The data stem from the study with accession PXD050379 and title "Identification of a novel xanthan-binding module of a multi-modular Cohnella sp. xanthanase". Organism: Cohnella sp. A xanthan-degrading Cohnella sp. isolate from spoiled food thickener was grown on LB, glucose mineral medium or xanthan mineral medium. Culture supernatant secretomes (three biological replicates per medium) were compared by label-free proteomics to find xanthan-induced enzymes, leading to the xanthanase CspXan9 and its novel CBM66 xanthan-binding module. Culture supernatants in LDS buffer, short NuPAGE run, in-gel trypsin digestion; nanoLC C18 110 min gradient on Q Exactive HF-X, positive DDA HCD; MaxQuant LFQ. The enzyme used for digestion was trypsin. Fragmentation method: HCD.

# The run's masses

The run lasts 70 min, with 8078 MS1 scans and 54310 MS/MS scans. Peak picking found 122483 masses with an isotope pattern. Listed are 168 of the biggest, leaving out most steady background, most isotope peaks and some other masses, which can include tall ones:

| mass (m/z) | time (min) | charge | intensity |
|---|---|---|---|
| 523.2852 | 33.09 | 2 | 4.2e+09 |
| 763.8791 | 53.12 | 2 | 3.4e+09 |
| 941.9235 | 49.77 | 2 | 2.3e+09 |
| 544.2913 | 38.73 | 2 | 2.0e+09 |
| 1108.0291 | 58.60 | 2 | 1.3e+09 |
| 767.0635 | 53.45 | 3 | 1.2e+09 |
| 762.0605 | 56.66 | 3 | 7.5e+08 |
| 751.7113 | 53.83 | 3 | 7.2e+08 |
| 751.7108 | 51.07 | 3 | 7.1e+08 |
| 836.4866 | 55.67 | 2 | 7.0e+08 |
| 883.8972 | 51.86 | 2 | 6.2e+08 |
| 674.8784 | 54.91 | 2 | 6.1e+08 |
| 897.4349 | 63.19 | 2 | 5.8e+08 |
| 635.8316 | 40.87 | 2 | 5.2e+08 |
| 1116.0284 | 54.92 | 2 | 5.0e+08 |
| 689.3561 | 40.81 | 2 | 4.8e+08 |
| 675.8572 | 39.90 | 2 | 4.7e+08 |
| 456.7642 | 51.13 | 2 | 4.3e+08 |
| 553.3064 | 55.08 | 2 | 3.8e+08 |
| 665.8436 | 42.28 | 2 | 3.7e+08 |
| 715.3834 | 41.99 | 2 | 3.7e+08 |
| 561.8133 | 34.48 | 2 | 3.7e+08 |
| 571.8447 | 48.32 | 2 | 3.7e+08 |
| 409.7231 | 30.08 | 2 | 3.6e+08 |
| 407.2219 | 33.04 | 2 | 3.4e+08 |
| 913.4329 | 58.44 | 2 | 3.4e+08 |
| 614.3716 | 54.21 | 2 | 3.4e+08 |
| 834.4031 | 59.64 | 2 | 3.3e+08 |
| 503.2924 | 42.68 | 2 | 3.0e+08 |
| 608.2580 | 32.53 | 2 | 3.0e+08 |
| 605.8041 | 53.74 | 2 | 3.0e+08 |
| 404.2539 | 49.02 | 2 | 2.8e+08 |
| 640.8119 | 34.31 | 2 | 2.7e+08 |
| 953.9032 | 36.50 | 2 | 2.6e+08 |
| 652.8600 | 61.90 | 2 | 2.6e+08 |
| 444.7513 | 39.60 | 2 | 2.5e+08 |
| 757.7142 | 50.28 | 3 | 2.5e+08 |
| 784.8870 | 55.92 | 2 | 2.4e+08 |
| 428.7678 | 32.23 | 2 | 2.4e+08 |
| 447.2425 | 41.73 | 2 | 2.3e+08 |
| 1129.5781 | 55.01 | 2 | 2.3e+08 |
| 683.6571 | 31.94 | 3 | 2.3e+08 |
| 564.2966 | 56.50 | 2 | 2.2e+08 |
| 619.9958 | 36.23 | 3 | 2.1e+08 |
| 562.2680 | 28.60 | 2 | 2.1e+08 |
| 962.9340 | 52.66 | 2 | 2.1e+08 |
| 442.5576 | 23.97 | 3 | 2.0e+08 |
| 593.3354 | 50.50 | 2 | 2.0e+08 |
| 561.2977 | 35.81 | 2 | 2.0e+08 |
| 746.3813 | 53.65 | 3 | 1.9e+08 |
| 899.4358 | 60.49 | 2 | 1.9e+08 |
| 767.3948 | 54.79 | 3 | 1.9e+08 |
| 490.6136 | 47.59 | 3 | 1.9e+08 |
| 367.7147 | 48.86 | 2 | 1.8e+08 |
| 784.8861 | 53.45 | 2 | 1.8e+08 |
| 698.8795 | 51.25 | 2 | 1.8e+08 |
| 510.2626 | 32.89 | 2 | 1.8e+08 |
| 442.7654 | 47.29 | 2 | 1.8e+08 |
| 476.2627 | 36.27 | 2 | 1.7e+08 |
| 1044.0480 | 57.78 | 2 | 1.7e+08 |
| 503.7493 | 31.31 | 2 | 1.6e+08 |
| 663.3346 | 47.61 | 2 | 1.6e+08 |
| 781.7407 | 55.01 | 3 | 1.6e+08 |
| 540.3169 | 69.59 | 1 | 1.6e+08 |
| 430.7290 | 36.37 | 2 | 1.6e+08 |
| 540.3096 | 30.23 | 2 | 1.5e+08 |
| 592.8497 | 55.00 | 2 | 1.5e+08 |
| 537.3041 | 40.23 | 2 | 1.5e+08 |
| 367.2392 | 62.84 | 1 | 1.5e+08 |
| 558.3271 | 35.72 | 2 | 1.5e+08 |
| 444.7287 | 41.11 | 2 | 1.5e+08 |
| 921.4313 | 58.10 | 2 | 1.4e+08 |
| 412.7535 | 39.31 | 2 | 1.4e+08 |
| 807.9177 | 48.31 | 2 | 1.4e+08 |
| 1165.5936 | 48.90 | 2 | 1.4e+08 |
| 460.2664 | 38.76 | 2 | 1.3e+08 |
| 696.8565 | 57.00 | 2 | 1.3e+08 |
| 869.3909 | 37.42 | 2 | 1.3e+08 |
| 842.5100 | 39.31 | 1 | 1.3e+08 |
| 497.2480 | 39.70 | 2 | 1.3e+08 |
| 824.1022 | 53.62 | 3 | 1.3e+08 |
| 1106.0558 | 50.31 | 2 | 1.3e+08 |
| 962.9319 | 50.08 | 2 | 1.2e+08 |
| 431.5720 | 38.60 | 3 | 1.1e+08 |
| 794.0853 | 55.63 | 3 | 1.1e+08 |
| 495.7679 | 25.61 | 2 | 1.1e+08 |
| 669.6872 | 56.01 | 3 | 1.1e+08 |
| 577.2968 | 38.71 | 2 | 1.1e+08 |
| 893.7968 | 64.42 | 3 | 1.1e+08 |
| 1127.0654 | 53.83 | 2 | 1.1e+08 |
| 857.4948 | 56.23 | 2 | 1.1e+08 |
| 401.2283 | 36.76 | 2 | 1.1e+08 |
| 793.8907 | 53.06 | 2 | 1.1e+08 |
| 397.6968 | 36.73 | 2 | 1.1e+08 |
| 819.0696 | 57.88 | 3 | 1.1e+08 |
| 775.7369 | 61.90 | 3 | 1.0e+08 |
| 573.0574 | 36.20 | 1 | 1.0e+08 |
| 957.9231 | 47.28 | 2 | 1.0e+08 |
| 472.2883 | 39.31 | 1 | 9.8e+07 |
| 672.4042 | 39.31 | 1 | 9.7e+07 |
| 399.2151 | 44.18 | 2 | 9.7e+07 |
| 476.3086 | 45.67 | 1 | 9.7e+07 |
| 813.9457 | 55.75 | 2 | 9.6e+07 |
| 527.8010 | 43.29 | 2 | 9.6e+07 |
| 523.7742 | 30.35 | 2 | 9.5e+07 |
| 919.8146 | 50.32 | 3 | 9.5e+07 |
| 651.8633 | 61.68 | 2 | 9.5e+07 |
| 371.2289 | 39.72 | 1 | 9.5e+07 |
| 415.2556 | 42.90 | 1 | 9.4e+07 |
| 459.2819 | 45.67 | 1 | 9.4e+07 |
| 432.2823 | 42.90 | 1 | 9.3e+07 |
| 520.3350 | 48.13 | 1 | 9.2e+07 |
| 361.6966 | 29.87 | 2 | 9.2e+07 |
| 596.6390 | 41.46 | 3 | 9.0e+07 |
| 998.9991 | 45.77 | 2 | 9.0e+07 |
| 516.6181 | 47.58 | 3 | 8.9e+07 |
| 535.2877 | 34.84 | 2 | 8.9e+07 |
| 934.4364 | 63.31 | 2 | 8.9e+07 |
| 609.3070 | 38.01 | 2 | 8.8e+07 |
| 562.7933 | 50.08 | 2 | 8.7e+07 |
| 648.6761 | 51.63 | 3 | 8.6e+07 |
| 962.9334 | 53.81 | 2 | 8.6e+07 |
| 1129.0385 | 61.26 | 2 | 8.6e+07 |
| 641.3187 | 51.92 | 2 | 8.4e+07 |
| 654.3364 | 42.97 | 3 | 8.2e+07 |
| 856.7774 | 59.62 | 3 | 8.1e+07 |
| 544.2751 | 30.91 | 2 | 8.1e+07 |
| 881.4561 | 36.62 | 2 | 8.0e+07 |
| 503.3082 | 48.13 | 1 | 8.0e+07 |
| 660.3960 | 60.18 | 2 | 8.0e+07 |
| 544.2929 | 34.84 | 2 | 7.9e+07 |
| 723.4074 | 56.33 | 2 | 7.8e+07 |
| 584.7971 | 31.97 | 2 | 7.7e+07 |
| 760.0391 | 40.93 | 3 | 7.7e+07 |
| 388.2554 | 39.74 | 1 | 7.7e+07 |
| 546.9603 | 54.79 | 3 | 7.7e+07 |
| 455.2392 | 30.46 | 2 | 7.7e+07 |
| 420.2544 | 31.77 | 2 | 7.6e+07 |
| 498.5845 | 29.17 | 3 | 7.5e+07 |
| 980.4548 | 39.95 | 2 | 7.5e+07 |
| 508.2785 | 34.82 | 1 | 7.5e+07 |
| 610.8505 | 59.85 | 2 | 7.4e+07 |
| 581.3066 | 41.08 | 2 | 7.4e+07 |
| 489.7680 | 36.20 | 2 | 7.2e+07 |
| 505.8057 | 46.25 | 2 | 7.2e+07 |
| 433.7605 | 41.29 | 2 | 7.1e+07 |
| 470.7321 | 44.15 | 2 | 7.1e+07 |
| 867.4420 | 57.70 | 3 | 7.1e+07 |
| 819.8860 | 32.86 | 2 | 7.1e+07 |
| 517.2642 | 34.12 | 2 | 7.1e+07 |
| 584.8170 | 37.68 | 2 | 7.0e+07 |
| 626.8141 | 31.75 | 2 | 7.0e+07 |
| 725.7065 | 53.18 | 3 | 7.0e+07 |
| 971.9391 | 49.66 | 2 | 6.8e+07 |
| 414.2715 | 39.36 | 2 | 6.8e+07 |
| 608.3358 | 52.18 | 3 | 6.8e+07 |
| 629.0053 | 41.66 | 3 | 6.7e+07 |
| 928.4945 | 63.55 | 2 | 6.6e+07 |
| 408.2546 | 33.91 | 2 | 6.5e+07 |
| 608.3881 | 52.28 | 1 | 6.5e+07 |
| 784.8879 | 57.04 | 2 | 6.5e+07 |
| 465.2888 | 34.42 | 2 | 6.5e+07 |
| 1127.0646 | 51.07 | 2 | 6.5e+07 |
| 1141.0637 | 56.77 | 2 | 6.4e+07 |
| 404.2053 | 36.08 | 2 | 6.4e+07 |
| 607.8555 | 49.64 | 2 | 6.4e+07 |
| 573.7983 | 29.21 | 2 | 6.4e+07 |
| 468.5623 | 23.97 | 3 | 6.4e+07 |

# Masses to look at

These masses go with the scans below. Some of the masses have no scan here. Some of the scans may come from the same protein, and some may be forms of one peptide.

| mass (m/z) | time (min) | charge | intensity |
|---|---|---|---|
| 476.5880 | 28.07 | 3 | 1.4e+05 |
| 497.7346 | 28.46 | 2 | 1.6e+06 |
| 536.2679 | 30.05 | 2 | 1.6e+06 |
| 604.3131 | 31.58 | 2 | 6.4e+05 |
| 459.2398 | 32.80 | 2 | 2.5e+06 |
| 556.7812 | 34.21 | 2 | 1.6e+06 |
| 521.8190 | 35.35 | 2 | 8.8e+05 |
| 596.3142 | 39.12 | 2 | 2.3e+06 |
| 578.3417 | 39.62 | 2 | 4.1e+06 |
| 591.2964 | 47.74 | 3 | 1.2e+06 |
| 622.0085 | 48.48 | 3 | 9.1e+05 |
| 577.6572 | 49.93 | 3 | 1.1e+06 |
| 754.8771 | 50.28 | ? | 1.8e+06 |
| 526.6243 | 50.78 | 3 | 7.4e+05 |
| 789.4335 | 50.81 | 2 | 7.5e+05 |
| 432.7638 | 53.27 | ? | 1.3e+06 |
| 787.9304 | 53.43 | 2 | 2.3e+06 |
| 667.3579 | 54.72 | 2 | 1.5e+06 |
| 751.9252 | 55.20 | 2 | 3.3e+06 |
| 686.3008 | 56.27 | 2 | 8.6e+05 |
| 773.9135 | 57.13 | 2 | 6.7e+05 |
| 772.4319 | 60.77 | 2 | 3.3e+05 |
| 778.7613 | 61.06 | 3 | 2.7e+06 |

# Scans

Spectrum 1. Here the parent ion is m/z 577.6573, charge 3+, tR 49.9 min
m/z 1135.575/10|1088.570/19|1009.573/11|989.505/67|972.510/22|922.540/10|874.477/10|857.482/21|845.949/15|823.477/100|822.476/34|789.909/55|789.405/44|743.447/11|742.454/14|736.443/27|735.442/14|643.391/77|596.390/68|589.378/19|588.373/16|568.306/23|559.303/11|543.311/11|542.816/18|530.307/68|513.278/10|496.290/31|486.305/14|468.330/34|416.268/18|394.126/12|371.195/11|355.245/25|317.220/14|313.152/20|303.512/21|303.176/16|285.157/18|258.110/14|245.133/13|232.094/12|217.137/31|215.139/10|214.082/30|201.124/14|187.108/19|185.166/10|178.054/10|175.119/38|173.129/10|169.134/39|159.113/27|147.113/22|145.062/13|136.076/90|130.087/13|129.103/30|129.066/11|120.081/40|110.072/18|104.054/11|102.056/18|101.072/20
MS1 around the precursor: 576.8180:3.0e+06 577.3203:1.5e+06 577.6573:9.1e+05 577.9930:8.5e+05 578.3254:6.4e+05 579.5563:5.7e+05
Top hit: RVVLQYDDVINLQR, probability 99%
Protein: Protein translocase subunit SecA (secA, A0ABT6TU30, Cohnella hashimotonis)
Labelled peaks: 101.072 -> Q immonium, 136.076 -> Y immonium, 175.119 -> y1+, 303.176 -> y2+, 355.245 -> b3+, 394.126 -> YDD internal, 416.268 -> y3+, 468.330 -> b4+, 513.278 -> y4-NH3+, 530.307 -> y4+, 596.390 -> b5+, 643.391 -> y5+, 742.454 -> y6+, 857.482 -> y7+, 874.477 -> b7+, 972.510 -> y8+, 989.505 -> b8+, 1088.570 -> b9+, 1135.575 -> y9+

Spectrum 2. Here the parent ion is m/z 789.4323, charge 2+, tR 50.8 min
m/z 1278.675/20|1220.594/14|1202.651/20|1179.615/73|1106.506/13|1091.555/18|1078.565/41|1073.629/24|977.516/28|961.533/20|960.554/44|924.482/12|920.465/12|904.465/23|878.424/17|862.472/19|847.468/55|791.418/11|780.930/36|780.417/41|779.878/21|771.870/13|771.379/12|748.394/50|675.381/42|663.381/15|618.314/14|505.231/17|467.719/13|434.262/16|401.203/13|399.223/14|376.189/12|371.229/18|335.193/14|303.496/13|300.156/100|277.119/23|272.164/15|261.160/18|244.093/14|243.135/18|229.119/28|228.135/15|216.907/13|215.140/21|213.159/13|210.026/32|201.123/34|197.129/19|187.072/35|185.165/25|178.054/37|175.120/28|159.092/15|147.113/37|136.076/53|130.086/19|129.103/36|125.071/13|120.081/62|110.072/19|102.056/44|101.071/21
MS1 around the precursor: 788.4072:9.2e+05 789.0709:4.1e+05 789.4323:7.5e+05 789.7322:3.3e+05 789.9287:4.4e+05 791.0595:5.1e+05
Top hit: EVFELLVQDKTTR, probability 98%
Protein: LuxR family transcriptional regulator of spore coat protein (DFP98_115180, A0A3D9JNH4, Cohnella phaseoli)
Labelled peaks: 101.071 -> Q immonium, 102.056 -> a1+, 120.081 -> F immonium, 175.120 -> y1+, 201.123 -> a2+, 229.119 -> b2+, 376.189 -> b3+, 505.231 -> b4+, 618.314 -> b5+, 675.381 -> y11++, 748.394 -> y6+, 780.417 -> p-H2O++, 780.930 -> p-NH3++, 847.468 -> y7+, 960.554 -> y8+, 1073.629 -> y9+

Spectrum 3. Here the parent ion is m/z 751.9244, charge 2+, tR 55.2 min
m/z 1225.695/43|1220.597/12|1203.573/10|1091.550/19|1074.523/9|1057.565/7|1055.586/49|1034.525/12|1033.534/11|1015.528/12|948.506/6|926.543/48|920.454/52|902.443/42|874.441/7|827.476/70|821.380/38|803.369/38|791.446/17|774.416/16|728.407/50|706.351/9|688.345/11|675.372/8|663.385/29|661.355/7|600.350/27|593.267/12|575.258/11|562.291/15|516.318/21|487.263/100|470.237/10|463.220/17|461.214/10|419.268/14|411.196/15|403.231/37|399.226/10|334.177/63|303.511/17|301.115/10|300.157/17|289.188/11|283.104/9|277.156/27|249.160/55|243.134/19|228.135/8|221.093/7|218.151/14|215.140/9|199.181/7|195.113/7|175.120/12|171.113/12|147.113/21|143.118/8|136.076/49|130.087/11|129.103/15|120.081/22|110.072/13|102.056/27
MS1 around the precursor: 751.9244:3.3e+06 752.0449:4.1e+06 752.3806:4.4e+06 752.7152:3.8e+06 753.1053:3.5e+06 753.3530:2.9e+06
Top hit: IYGLEVVQIPTNR at M+1, probability 99%
Protein: Protein translocase subunit SecA (secA, A0ABT6TU30, Cohnella hashimotonis)
Labelled peaks: 102.056 -> E immonium, 136.076 -> Y immonium, 143.118 -> GL-CO internal, 171.113 -> GL internal, 175.120 -> y1+, 215.140 -> LE-CO internal, 221.093 -> YG internal, 228.135 -> VQ internal, 243.134 -> LE internal, 249.160 -> a2+, 277.156 -> b2+, 300.157 -> GLE internal, 334.177 -> b3+, 399.226 -> GLEV internal, 463.220 -> YGLE internal, 470.237 -> y4-NH3+, 487.263 -> y4+, 600.350 -> y5+, 675.372 -> b6+, 728.407 -> y6+, 827.476 -> y7+, 926.543 -> y8+, 1055.586 -> y9+, 1225.695 -> y11+

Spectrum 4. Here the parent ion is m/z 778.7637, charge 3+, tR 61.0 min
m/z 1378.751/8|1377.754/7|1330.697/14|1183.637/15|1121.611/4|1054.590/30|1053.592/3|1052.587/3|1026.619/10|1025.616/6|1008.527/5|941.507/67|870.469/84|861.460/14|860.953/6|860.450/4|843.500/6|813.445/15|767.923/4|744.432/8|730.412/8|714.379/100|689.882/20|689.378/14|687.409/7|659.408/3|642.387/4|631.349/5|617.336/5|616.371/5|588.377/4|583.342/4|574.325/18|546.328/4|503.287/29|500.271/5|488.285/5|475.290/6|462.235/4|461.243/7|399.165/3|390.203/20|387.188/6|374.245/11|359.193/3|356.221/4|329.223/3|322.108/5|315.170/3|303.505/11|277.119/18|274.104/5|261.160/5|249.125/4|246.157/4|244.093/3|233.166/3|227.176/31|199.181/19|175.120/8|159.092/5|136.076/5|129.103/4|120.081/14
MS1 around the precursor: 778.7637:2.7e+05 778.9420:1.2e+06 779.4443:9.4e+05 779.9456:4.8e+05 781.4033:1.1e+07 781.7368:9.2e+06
Top hit: GTDILLGEGVPDIGGLHIIGTER at M+2, probability 85%
Protein: Protein translocase subunit SecA (secA, A0ABT6TU30, Cohnella hashimotonis)
Labelled peaks: 175.120 -> y1+, 244.093 -> GEG internal, 274.104 -> b3+, 359.193 -> a4+, 387.188 -> b4+, 462.235 -> y4+, 500.271 -> b5+, 574.325 -> y11-H2O++, 583.342 -> y11++, 689.378 -> y13++, 689.882 -> y13++ M+1, 730.412 -> y14-NH3++, 860.450 -> y17++, 860.953 -> y17++ M+1, 861.460 -> y17++ M+2, 870.469 -> b18-H2O++, 1052.587 -> y10+, 1053.592 -> y10+ M+1, 1054.590 -> y10+ M+2, 1377.754 -> y13+, 1378.751 -> y13+ M+1

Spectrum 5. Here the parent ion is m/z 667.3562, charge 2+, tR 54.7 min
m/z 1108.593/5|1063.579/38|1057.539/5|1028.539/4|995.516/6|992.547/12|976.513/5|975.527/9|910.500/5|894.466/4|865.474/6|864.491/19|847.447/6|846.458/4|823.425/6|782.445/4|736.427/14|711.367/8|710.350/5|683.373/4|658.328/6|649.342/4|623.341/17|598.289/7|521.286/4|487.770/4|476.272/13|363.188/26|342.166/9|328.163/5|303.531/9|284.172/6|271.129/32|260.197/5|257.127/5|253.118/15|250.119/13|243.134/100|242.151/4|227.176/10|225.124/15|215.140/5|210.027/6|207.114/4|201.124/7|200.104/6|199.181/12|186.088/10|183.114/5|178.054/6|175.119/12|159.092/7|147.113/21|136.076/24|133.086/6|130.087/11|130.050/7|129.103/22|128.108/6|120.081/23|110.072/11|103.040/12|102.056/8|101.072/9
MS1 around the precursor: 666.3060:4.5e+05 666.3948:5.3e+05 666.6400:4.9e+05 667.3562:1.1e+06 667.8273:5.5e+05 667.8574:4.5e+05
Top hit: (+42.01)-DIAQQLFISEK, probability 80%
Protein: LuxR family transcriptional regulator of spore coat protein (DFP98_115180, A0A3D9JNH4, Cohnella phaseoli), if the peptide is right
Labelled peaks: 101.072 -> Q immonium, 102.056 -> E immonium, 120.081 -> F immonium, 129.103 -> y1-H2O+, 130.050 -> a1+, 130.087 -> y1-NH3+, 147.113 -> y1+, 183.114 -> IS-H2O internal, 200.104 -> AQ internal, 201.124 -> IS internal, 242.151 -> QL internal, 243.134 -> a2+, 253.118 -> b2-H2O+, 257.127 -> QQ internal, 271.129 -> b2+, 328.163 -> AQQ internal, 342.166 -> b3+, 363.188 -> y3+, 476.272 -> y4+, 487.770 -> y8-H2O++, 598.289 -> b5+, 623.341 -> y5+, 683.373 -> a6+, 711.367 -> b6+, 736.427 -> y6+, 864.491 -> y7+, 975.527 -> y8-NH3+, 992.547 -> y8+, 1063.579 -> y9+

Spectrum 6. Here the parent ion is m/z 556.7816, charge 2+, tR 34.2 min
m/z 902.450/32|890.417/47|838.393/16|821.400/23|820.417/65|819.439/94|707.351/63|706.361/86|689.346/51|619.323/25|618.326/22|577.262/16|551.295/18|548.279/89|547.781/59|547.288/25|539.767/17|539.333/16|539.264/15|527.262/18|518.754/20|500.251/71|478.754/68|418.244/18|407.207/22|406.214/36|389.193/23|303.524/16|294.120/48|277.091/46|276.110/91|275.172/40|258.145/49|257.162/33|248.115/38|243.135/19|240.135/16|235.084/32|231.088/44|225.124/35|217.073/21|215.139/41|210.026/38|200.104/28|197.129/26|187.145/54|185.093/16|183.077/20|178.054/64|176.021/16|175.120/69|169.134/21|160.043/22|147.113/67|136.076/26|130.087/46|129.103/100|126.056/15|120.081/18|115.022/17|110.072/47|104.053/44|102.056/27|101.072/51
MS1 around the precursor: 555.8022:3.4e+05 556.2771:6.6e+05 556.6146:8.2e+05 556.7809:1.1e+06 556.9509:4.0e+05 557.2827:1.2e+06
Top hit: (+42.01)-NHISNVMQK, probability 85%
Protein: LuxR family transcriptional regulator of spore coat protein (DFP98_115180, A0A3D9JNH4, Cohnella phaseoli)
Labelled peaks: 101.072 -> Q immonium, 104.053 -> M immonium, 110.072 -> H immonium, 129.103 -> y1-H2O+, 130.087 -> y1-NH3+, 147.113 -> y1+, 257.162 -> y2-H2O+, 258.145 -> y2-NH3+, 275.172 -> y2+, 276.110 -> b2-H2O+, 277.091 -> b2-NH3+, 294.120 -> b2+, 389.193 -> b3-H2O+, 406.214 -> y3+, 407.207 -> b3+, 478.754 -> y8++, 547.781 -> p-H2O++, 619.323 -> y5+, 689.346 -> b6-H2O+, 706.361 -> y6+, 707.351 -> b6+, 819.439 -> y7+, 838.393 -> b7+

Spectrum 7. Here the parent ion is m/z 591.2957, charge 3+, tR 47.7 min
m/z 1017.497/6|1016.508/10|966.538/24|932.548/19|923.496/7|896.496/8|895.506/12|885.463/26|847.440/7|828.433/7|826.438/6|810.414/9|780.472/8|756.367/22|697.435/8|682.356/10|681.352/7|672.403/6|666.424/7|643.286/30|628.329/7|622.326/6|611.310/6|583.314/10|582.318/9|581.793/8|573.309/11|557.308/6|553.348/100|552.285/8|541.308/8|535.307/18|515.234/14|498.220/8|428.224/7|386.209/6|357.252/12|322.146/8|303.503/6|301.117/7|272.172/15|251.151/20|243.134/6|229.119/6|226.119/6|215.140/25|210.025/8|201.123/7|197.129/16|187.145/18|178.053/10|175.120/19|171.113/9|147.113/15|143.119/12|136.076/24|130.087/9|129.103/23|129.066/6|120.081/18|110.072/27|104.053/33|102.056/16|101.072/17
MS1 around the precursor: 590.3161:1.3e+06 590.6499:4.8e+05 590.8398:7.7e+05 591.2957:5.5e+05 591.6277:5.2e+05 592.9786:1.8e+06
Top hit: H(+15.99)FDVQLMGGMVLHSGK, probability 70%
Protein: Protein translocase subunit SecA (secA, A0ABT6TU30, Cohnella hashimotonis), if the peptide is right
Labelled peaks: 101.072 -> Q immonium, 104.053 -> M immonium, 110.072 -> H immonium, 120.081 -> F immonium, 129.103 -> y1-H2O+, 130.087 -> y1-NH3+, 147.113 -> y1+, 322.146 -> b5++, 386.209 -> y7++, 428.224 -> y4+, 515.234 -> b4+, 541.308 -> y5+, 643.286 -> b5+, 756.367 -> b6+, 810.414 -> y8-H2O+, 828.433 -> y8+, 885.463 -> y9+, 1016.508 -> y10+

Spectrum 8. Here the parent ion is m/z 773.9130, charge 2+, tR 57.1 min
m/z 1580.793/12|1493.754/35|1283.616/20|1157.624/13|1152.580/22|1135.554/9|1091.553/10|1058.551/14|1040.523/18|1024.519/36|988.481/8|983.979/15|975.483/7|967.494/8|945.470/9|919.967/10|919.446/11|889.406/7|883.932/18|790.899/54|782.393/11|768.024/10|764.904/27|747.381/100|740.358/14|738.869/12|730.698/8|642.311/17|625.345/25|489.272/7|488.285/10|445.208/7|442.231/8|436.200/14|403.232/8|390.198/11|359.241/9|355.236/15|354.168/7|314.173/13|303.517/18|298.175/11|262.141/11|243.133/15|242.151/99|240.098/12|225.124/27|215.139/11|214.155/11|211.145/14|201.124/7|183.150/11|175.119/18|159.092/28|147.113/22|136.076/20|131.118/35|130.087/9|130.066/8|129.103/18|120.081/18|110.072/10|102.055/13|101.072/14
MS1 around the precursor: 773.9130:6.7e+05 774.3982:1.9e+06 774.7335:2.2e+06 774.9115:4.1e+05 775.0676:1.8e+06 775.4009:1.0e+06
Top hit: unassigned

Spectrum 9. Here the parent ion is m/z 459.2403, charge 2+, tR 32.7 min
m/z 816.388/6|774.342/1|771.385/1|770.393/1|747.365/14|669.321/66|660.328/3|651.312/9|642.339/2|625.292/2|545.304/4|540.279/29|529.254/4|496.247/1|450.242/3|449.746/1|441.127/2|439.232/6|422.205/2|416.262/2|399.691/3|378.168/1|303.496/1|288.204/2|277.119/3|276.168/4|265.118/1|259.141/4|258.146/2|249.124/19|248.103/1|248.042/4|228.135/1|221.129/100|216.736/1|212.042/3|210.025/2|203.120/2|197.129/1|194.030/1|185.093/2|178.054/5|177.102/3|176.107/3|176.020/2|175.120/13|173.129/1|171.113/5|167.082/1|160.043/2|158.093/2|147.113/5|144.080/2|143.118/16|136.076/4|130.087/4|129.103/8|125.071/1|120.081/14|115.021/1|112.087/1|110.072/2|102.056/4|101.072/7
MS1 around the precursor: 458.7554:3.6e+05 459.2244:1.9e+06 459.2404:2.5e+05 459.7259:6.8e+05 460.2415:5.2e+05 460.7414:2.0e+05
Top hit: GLSDEQLR, probability 99%
Protein: Protein translocase subunit SecA (secA, A0ABT6TU30, Cohnella hashimotonis)
Labelled peaks: 101.072 -> Q immonium, 102.056 -> E immonium, 112.087 -> R-NH3 immonium, 143.118 -> a2+, 158.093 -> y1-NH3+, 171.113 -> b2+, 175.120 -> y1+, 258.146 -> b3+, 288.204 -> y2+, 416.262 -> y3+, 545.304 -> y4+, 660.328 -> y5+, 747.365 -> y6+
Likely co-fragmented peptide: TFETYTR [z=2] - 249.124 -> b2+, 276.168 -> y2+, 378.168 -> b3+, 439.232 -> y3+, 540.279 -> y4+, 669.321 -> y5+, 816.388 -> y6+

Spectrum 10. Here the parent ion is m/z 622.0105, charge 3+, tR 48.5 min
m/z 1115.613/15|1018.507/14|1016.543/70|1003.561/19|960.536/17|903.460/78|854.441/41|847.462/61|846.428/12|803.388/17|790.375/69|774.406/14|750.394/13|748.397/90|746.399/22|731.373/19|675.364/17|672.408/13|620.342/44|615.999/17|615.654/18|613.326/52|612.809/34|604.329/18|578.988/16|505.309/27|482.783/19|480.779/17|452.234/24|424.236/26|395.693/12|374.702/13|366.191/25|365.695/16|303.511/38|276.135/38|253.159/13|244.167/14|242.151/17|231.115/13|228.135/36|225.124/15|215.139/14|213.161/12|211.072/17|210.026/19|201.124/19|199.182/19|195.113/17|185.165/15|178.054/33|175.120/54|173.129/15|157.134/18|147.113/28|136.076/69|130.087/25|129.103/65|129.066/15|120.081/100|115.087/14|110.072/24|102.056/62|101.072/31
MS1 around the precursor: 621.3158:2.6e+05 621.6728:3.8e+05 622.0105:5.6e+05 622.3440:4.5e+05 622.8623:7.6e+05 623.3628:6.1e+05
Top hit: EREVFELLVQDKTTR at M+1, probability 99%
Protein: LuxR family transcriptional regulator of spore coat protein (DFP98_115180, A0A3D9JNH4, Cohnella phaseoli)
Labelled peaks: 101.072 -> Q immonium, 102.056 -> a1+, 120.081 -> F immonium, 175.120 -> y1+, 185.165 -> LV-CO internal, 213.161 -> LV internal, 228.135 -> VQ internal, 253.159 -> y4++, 365.695 -> y6-H2O++, 366.191 -> y6-NH3++, 374.702 -> y6++, 395.693 -> b6++, 424.236 -> y7++, 452.234 -> b7++, 480.779 -> y8++, 505.309 -> y4+, 615.999 -> p-NH3+++, 620.342 -> y5+, 731.373 -> y6-NH3+, 748.397 -> y6+, 790.375 -> b6+, 847.462 -> y7+, 903.460 -> b7+, 1016.543 -> b8+, 1115.613 -> b9+

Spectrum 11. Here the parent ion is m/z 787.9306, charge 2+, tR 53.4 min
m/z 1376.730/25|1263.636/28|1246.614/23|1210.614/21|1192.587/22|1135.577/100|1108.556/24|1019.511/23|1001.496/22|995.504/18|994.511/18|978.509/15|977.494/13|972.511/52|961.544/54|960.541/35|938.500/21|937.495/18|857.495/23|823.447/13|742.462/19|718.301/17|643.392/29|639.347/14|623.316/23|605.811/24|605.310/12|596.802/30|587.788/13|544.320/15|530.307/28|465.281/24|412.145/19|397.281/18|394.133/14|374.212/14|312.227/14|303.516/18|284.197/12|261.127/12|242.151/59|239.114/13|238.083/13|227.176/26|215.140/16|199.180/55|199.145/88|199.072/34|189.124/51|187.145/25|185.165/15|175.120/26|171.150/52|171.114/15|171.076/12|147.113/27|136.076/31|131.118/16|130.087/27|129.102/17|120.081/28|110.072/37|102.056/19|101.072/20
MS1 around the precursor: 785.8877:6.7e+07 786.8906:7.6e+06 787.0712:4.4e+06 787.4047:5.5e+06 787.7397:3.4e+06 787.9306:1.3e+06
Against scan 1, the neutral mass is about 156.10 Da lighter. Recurring here: that scan's y1+, y4+, y5+, y6+, y7+, y8+ and y9+. Moved by the same mass: scan 1's b3+ to 199.145 (b2+ here), b4+ to 312.227 (b3+ here).
Top hit: VVLQYDDVINLQR, probability 99%
Protein: Protein translocase subunit SecA (secA, A0ABT6TU30, Cohnella hashimotonis)
Labelled peaks: 101.072 -> Q immonium, 136.076 -> Y immonium, 171.150 -> a2+, 175.120 -> y1+, 199.145 -> b2+, 312.227 -> b3+, 530.307 -> y4+, 623.316 -> y10-H2O++, 643.392 -> y5+, 742.462 -> y6+, 857.495 -> y7+, 972.511 -> y8+, 1135.577 -> y9+, 1246.614 -> y10-NH3+, 1263.636 -> y10+, 1376.730 -> y11+

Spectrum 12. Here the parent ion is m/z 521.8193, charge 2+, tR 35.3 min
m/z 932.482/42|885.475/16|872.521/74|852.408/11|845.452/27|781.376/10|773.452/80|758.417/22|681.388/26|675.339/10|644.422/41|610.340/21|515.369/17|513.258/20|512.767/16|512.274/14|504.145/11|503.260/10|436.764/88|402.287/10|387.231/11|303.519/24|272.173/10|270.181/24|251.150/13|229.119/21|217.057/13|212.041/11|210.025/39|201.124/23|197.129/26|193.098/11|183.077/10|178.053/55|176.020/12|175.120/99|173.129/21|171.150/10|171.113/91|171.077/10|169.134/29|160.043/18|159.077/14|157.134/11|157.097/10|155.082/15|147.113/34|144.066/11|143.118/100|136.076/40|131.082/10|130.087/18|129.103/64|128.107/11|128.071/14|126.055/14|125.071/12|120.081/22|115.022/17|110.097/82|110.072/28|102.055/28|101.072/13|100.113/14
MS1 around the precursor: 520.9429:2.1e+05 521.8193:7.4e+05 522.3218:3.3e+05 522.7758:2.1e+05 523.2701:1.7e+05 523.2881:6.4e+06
Top hit: AVVEEIVKR, probability 99%
Protein: Protein translocase subunit SecA (secA, A0ABT6TU30, Cohnella hashimotonis)
Labelled peaks: 102.055 -> E immonium, 143.118 -> a2+, 171.113 -> b2+, 175.120 -> y1+, 270.181 -> b3+, 387.231 -> y6++, 402.287 -> y3+, 436.764 -> y7++, 515.369 -> y4+, 773.452 -> y6+, 872.521 -> y7+

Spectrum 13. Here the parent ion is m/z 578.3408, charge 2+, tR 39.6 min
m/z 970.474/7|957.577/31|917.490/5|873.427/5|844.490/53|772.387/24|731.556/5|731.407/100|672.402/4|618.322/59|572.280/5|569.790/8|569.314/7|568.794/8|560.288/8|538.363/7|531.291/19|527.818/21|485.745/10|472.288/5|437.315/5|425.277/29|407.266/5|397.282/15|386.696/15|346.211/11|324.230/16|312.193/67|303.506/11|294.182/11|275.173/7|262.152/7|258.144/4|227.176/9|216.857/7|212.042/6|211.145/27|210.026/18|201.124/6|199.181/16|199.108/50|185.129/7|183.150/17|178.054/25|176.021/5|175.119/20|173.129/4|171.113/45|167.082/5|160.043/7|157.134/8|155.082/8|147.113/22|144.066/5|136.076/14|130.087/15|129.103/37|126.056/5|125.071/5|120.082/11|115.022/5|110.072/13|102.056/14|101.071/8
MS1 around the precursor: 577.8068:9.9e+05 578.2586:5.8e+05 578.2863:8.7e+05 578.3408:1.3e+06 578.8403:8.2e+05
Top hit: TPLIISGQAQK, probability 99%
Protein: Protein translocase subunit SecA (secA, A0ABT6TU30, Cohnella hashimotonis)
Labelled peaks: 101.071 -> Q immonium, 129.103 -> y1-H2O+, 130.087 -> y1-NH3+, 147.113 -> y1+, 171.113 -> a2+, 173.129 -> IS-CO internal, 183.150 -> PL-CO internal, 199.108 -> b2+, 199.181 -> LI-CO internal, 201.124 -> IS internal, 211.145 -> PL internal, 227.176 -> LI internal, 258.144 -> y2-NH3+, 275.173 -> y2+, 294.182 -> b3-H2O+, 312.193 -> b3+, 324.230 -> PLI internal, 346.211 -> y3+, 397.282 -> a4+, 407.266 -> b4-H2O+, 425.277 -> b4+, 437.315 -> PLII internal, 527.818 -> y10++, 531.291 -> y5+, 538.363 -> b5+, 618.322 -> y6+, 731.407 -> y7+, 844.490 -> y8+, 957.577 -> y9+

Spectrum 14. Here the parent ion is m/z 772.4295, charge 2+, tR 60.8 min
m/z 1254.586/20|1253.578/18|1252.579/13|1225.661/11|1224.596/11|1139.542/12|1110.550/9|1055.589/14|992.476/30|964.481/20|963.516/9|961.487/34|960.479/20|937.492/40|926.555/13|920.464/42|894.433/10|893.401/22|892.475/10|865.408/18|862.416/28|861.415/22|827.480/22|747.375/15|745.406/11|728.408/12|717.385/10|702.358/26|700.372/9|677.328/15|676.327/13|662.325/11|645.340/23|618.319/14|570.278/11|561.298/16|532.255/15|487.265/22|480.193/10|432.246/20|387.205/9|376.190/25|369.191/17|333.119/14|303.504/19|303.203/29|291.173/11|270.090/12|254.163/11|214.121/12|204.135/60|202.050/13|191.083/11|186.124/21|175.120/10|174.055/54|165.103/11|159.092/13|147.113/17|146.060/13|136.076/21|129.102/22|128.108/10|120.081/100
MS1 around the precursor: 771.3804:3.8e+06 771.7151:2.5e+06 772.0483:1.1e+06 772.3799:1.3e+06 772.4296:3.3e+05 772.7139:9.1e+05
Top hit: (+42.01)-IYGLEVVQIPTNR, probability 35%
Protein: Protein translocase subunit SecA (secA, A0ABT6TU30, Cohnella hashimotonis), if the peptide is right
Labelled peaks: 128.108 -> a1+, 136.076 -> Y immonium, 175.120 -> y1+, 291.173 -> a2+, 376.190 -> b3+, 487.265 -> y4+, 618.319 -> b5+, 717.385 -> b6+, 728.408 -> y6+, 827.480 -> y7+, 926.555 -> y8+, 1055.589 -> y9+

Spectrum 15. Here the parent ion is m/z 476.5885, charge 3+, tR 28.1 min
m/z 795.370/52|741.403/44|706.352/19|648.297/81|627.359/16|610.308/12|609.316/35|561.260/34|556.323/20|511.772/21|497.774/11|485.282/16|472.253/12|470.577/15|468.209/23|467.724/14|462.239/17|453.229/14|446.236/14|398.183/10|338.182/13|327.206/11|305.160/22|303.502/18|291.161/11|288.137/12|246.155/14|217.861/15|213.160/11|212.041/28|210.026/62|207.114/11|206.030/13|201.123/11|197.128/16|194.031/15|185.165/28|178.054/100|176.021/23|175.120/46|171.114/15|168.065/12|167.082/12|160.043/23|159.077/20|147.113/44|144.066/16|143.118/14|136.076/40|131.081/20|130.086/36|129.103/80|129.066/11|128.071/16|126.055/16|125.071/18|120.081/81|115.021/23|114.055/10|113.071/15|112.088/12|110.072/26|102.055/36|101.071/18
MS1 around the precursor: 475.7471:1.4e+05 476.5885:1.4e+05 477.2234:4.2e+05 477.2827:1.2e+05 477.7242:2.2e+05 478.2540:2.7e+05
Compared with scan 6, the neutral mass is about 315.20 Da heavier. The peaks in common include that scan's y1+ and y6+. Moved by the same mass: scan 6's b2+ to 609.316 (b5+ here).
Top hit: TVRN(+0.98)HISNVMQK, probability 98%
Protein: LuxR family transcriptional regulator of spore coat protein (DFP98_115180, A0A3D9JNH4, Cohnella phaseoli)
Labelled peaks: 101.071 -> Q immonium, 110.072 -> H immonium, 112.088 -> R-NH3 immonium, 129.103 -> y1-H2O+, 130.086 -> y1-NH3+, 147.113 -> y1+, 201.123 -> b2+, 305.160 -> b5++, 453.229 -> b8-H2O++, 462.239 -> b8++, 470.577 -> p-H2O+++, 472.253 -> b4+, 511.772 -> b9++, 609.316 -> b5+, 706.352 -> y6+

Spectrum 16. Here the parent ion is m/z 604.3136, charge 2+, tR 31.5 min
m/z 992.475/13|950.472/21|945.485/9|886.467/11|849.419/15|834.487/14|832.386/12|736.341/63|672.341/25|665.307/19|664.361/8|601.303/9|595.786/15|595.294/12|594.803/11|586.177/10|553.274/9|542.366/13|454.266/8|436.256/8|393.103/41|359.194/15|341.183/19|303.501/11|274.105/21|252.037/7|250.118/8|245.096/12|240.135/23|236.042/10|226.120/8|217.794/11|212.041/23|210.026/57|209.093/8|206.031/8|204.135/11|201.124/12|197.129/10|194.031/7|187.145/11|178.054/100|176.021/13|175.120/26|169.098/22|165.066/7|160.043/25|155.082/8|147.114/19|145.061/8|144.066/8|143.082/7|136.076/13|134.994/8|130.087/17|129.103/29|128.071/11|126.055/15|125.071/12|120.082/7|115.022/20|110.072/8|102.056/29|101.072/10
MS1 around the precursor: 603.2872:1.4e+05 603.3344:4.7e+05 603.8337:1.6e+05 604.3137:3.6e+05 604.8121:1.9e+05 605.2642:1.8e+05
Top hit: GTVTIATNM(+15.99)AGR, probability 90%
Protein: Protein translocase subunit SecA (secA, A0ABT6TU30, Cohnella hashimotonis)
Labelled peaks: 175.120 -> y1+, 240.135 -> b3-H2O+, 341.183 -> b4-H2O+, 359.194 -> b4+, 454.266 -> b5-H2O+, 595.294 -> p-H2O++, 595.786 -> p-NH3++, 601.303 -> y6-CH4SO+, 665.307 -> y6+, 672.341 -> y7-CH4SO+, 736.341 -> y7+, 832.386 -> y8-NH3+, 849.419 -> y8+, 950.472 -> y9+

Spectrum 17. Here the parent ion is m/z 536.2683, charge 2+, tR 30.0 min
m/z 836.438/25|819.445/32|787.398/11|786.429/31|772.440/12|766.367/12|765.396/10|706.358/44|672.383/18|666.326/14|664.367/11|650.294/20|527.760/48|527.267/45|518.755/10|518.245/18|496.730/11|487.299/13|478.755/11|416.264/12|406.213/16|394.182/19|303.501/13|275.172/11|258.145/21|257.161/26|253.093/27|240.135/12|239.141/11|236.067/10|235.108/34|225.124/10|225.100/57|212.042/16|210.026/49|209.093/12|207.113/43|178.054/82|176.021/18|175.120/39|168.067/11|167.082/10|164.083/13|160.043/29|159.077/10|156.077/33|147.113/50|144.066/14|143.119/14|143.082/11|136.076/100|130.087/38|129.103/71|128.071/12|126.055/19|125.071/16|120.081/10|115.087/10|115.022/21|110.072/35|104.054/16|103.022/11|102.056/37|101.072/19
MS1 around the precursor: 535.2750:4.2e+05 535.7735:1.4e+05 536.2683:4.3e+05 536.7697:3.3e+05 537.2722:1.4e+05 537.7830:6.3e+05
Against scan 15, the neutral mass is about 356.22 Da lighter. Recurring here: scan 15's y1+ and y6+. Shifted by that mass: that scan's b5+ to 253.093 (b2+ here).
Top hit: N(+0.98)HISNVMQK, probability 99%
Protein: LuxR family transcriptional regulator of spore coat protein (DFP98_115180, A0A3D9JNH4, Cohnella phaseoli)
Labelled peaks: 101.072 -> Q immonium, 104.054 -> M immonium, 110.072 -> H immonium, 129.103 -> y1-H2O+, 130.087 -> y1-NH3+, 147.113 -> y1+, 225.100 -> a2+, 236.067 -> b2-NH3+, 253.093 -> b2+, 257.161 -> y2-H2O+, 258.145 -> y2-NH3+, 275.172 -> y2+, 406.213 -> y3+, 478.755 -> y8++, 527.267 -> p-H2O++, 527.760 -> p-NH3++, 666.326 -> b6+, 706.358 -> y6+, 819.445 -> y7+

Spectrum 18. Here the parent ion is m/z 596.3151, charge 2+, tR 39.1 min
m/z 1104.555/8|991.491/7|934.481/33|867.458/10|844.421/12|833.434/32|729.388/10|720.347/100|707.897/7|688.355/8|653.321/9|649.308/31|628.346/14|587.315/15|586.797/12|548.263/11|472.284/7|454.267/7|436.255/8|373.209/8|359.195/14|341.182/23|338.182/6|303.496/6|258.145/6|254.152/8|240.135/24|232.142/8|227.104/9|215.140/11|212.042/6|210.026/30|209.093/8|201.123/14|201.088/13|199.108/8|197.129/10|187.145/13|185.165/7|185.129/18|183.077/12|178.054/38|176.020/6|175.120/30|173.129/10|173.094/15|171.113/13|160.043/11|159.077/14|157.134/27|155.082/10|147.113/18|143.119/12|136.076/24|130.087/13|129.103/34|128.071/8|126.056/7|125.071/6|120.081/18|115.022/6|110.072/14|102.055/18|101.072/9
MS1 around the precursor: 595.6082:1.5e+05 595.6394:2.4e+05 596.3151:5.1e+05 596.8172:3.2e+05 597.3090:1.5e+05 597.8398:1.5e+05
Compared with scan 16, this peptide measures about 16.00 Da lighter. The peaks in common include that scan's b4+ and y1+. Moved by the same mass: scan 16's y6+ to 649.308, y7+ to 720.347, y8+ to 833.434, y9+ to 934.481.
Top hit: GTVTIATNMAGR, probability 99%
Protein: Protein translocase subunit SecA (secA, A0ABT6TU30, Cohnella hashimotonis)
Labelled peaks: 159.077 -> b2+, 175.120 -> y1+, 232.142 -> y2+, 240.135 -> b3-H2O+, 258.145 -> b3+, 341.182 -> b4-H2O+, 359.195 -> b4+, 454.267 -> b5-H2O+, 548.263 -> y5+, 649.308 -> y6+, 720.347 -> y7+, 833.434 -> y8+, 934.481 -> y9+

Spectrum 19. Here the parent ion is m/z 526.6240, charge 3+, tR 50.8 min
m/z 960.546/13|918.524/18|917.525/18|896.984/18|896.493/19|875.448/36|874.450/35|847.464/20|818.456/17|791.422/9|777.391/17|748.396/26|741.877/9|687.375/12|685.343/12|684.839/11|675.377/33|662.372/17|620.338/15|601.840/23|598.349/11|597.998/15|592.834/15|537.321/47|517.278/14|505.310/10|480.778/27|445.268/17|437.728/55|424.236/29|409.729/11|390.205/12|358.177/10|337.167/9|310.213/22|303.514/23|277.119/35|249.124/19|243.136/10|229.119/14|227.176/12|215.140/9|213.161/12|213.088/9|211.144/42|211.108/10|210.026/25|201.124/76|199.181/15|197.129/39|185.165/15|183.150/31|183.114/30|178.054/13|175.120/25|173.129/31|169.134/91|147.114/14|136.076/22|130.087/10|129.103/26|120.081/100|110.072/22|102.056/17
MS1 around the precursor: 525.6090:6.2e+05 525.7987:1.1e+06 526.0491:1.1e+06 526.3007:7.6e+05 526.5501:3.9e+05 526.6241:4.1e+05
Same neutral mass as scan 2, in a different charge state and at about the same time. The peaks in common include that scan's b2+, y1+, y6+, y7+, y8+ and y11++.
Top hit: EVFELLVQDKTTR, probability 99%
Protein: LuxR family transcriptional regulator of spore coat protein (DFP98_115180, A0A3D9JNH4, Cohnella phaseoli)
Labelled peaks: 102.056 -> a1+, 120.081 -> F immonium, 175.120 -> y1+, 201.124 -> a2+, 211.108 -> b2-H2O+, 229.119 -> b2+, 358.177 -> b3-H2O+, 390.205 -> FEL internal, 424.236 -> y7++, 480.778 -> y8++, 505.310 -> y4+, 537.321 -> y9++, 592.834 -> y10-H2O++, 601.840 -> y10++, 620.338 -> y5+, 675.377 -> y11++, 748.396 -> y6+, 847.464 -> y7+, 960.546 -> y8+
Likely co-fragmented peptide: IPVPIVLHGGSGVPDDMIRK [z=4] - 147.114 -> y1+, 211.144 -> b2+, 310.213 -> b3+, 662.372 -> y5+, 777.391 -> y6+, 874.450 -> y7+

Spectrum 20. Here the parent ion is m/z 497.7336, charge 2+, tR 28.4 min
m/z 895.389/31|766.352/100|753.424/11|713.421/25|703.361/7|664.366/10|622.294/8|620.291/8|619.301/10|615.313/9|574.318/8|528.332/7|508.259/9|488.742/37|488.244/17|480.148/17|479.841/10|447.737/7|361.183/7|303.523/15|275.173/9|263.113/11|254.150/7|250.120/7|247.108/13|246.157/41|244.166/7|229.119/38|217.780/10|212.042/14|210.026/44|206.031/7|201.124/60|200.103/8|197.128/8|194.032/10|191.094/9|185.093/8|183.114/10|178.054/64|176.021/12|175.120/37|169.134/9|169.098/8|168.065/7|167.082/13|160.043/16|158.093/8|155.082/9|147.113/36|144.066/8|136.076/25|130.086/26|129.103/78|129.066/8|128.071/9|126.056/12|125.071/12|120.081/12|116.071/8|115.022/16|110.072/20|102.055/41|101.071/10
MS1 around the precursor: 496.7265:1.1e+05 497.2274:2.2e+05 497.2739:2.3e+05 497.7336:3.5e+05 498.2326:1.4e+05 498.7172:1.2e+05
Top hit: VEGSNFDAR, probability 98%
Protein: Protein translocase subunit SecA (secA, A0ABT6TU30, Cohnella hashimotonis)
Labelled peaks: 102.055 -> E immonium, 120.081 -> F immonium, 158.093 -> y1-NH3+, 175.120 -> y1+, 201.124 -> a2+, 229.119 -> b2+, 246.157 -> y2+, 361.183 -> y3+, 508.259 -> y4+, 622.294 -> y5+, 766.352 -> y7+, 895.389 -> y8+

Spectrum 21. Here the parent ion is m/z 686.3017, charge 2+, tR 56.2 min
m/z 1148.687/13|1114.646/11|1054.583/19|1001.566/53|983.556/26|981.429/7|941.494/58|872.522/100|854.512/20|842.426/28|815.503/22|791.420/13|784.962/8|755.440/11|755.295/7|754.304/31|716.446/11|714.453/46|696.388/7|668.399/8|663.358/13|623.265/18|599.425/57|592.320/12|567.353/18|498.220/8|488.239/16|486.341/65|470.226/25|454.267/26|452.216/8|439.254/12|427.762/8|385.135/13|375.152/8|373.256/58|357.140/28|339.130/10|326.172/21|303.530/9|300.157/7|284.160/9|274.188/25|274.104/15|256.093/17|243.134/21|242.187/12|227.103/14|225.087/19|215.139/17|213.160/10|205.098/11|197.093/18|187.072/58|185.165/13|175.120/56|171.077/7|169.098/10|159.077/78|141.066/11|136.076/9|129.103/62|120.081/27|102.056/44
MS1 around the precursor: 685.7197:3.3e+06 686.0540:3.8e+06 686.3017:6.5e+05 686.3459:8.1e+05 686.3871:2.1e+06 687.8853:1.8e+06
Top hit: FGADNIMGMMER, probability 90%
Protein: Protein translocase subunit SecA (secA, A0ABT6TU30, Cohnella hashimotonis)
Labelled peaks: 102.056 -> E immonium, 120.081 -> F immonium, 175.120 -> y1+, 205.098 -> b2+, 623.265 -> y5+, 754.304 -> y6+, 981.429 -> y8+
Likely co-fragmented peptide: DASTLKPEVLEGTDLIVVR [z=3] - 187.072 -> b2+, 274.104 -> b3+, 274.188 -> y2+, 373.256 -> y3+, 375.152 -> b4+, 486.341 -> y4+, 488.239 -> b5+, 599.425 -> y5+, 714.453 -> y6+, 815.503 -> y7+, 842.426 -> b8+, 872.522 -> y8+, 941.494 -> b9+, 1001.566 -> y9+, 1054.583 -> b10+, 1114.646 -> y10+

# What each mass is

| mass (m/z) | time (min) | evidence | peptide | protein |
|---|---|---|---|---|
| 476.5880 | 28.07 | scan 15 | TVRN(+0.98)HISNVMQK | LuxR family transcriptional regulator of spore coat protein (A0A3D9JNH4) |
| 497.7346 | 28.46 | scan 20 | VEGSNFDAR | secA |
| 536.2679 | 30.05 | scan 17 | N(+0.98)HISNVMQK | LuxR family transcriptional regulator of spore coat protein (A0A3D9JNH4) |
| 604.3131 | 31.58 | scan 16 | GTVTIATNM(+15.99)AGR | secA |
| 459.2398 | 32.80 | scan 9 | GLSDEQLR | secA |
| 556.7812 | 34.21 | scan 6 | (+42.01)-NHISNVMQK | LuxR family transcriptional regulator of spore coat protein (A0A3D9JNH4) |
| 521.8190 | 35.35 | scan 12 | AVVEEIVKR | secA |
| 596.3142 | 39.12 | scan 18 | GTVTIATNMAGR | secA |
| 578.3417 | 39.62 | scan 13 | TPLIISGQAQK | secA |
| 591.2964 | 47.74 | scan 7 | H(+15.99)FDVQLMGGMVLHSGK (uncertain) | secA, if the peptide is right |
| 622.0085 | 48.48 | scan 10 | EREVFELLVQDKTTR at M+1 | LuxR family transcriptional regulator of spore coat protein (A0A3D9JNH4) |
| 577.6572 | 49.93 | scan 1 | RVVLQYDDVINLQR | secA |
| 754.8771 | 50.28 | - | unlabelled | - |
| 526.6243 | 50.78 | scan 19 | EVFELLVQDKTTR | LuxR family transcriptional regulator of spore coat protein (A0A3D9JNH4) |
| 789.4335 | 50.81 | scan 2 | EVFELLVQDKTTR | LuxR family transcriptional regulator of spore coat protein (A0A3D9JNH4) |
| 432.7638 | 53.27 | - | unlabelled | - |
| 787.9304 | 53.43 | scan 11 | VVLQYDDVINLQR | secA |
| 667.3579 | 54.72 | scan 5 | (+42.01)-DIAQQLFISEK (uncertain) | LuxR family transcriptional regulator of spore coat protein (A0A3D9JNH4), if the peptide is right |
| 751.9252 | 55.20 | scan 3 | IYGLEVVQIPTNR at M+1 | secA |
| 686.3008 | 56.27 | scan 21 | FGADNIMGMMER | secA |
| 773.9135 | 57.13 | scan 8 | unlabelled | - |
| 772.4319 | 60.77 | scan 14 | (+42.01)-IYGLEVVQIPTNR (only a guess) | secA, if the peptide is right |
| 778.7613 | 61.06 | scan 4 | GTDILLGEGVPDIGGLHIIGTER at M+2 | secA |

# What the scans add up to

- Scans 1, 3, 4, 9, 11, 12, 13, 16, 18, 20 and 21: 10 peptides of Protein translocase subunit SecA (secA, A0ABT6TU30, Cohnella hashimotonis). These scans cover residues 36-43, 221-231, 386-398, 419-427, 480-514, 551-562 and 587-609 of its 838 residues. Scans 7 and 14 may belong here too.
- Scans 2, 6, 10, 15, 17 and 19: 4 peptides of LuxR family transcriptional regulator of spore coat protein (DFP98_115180, A0A3D9JNH4, Cohnella phaseoli). These scans cover residues 16-30 and 42-53 of its 74 residues. Scan 5 may belong here too.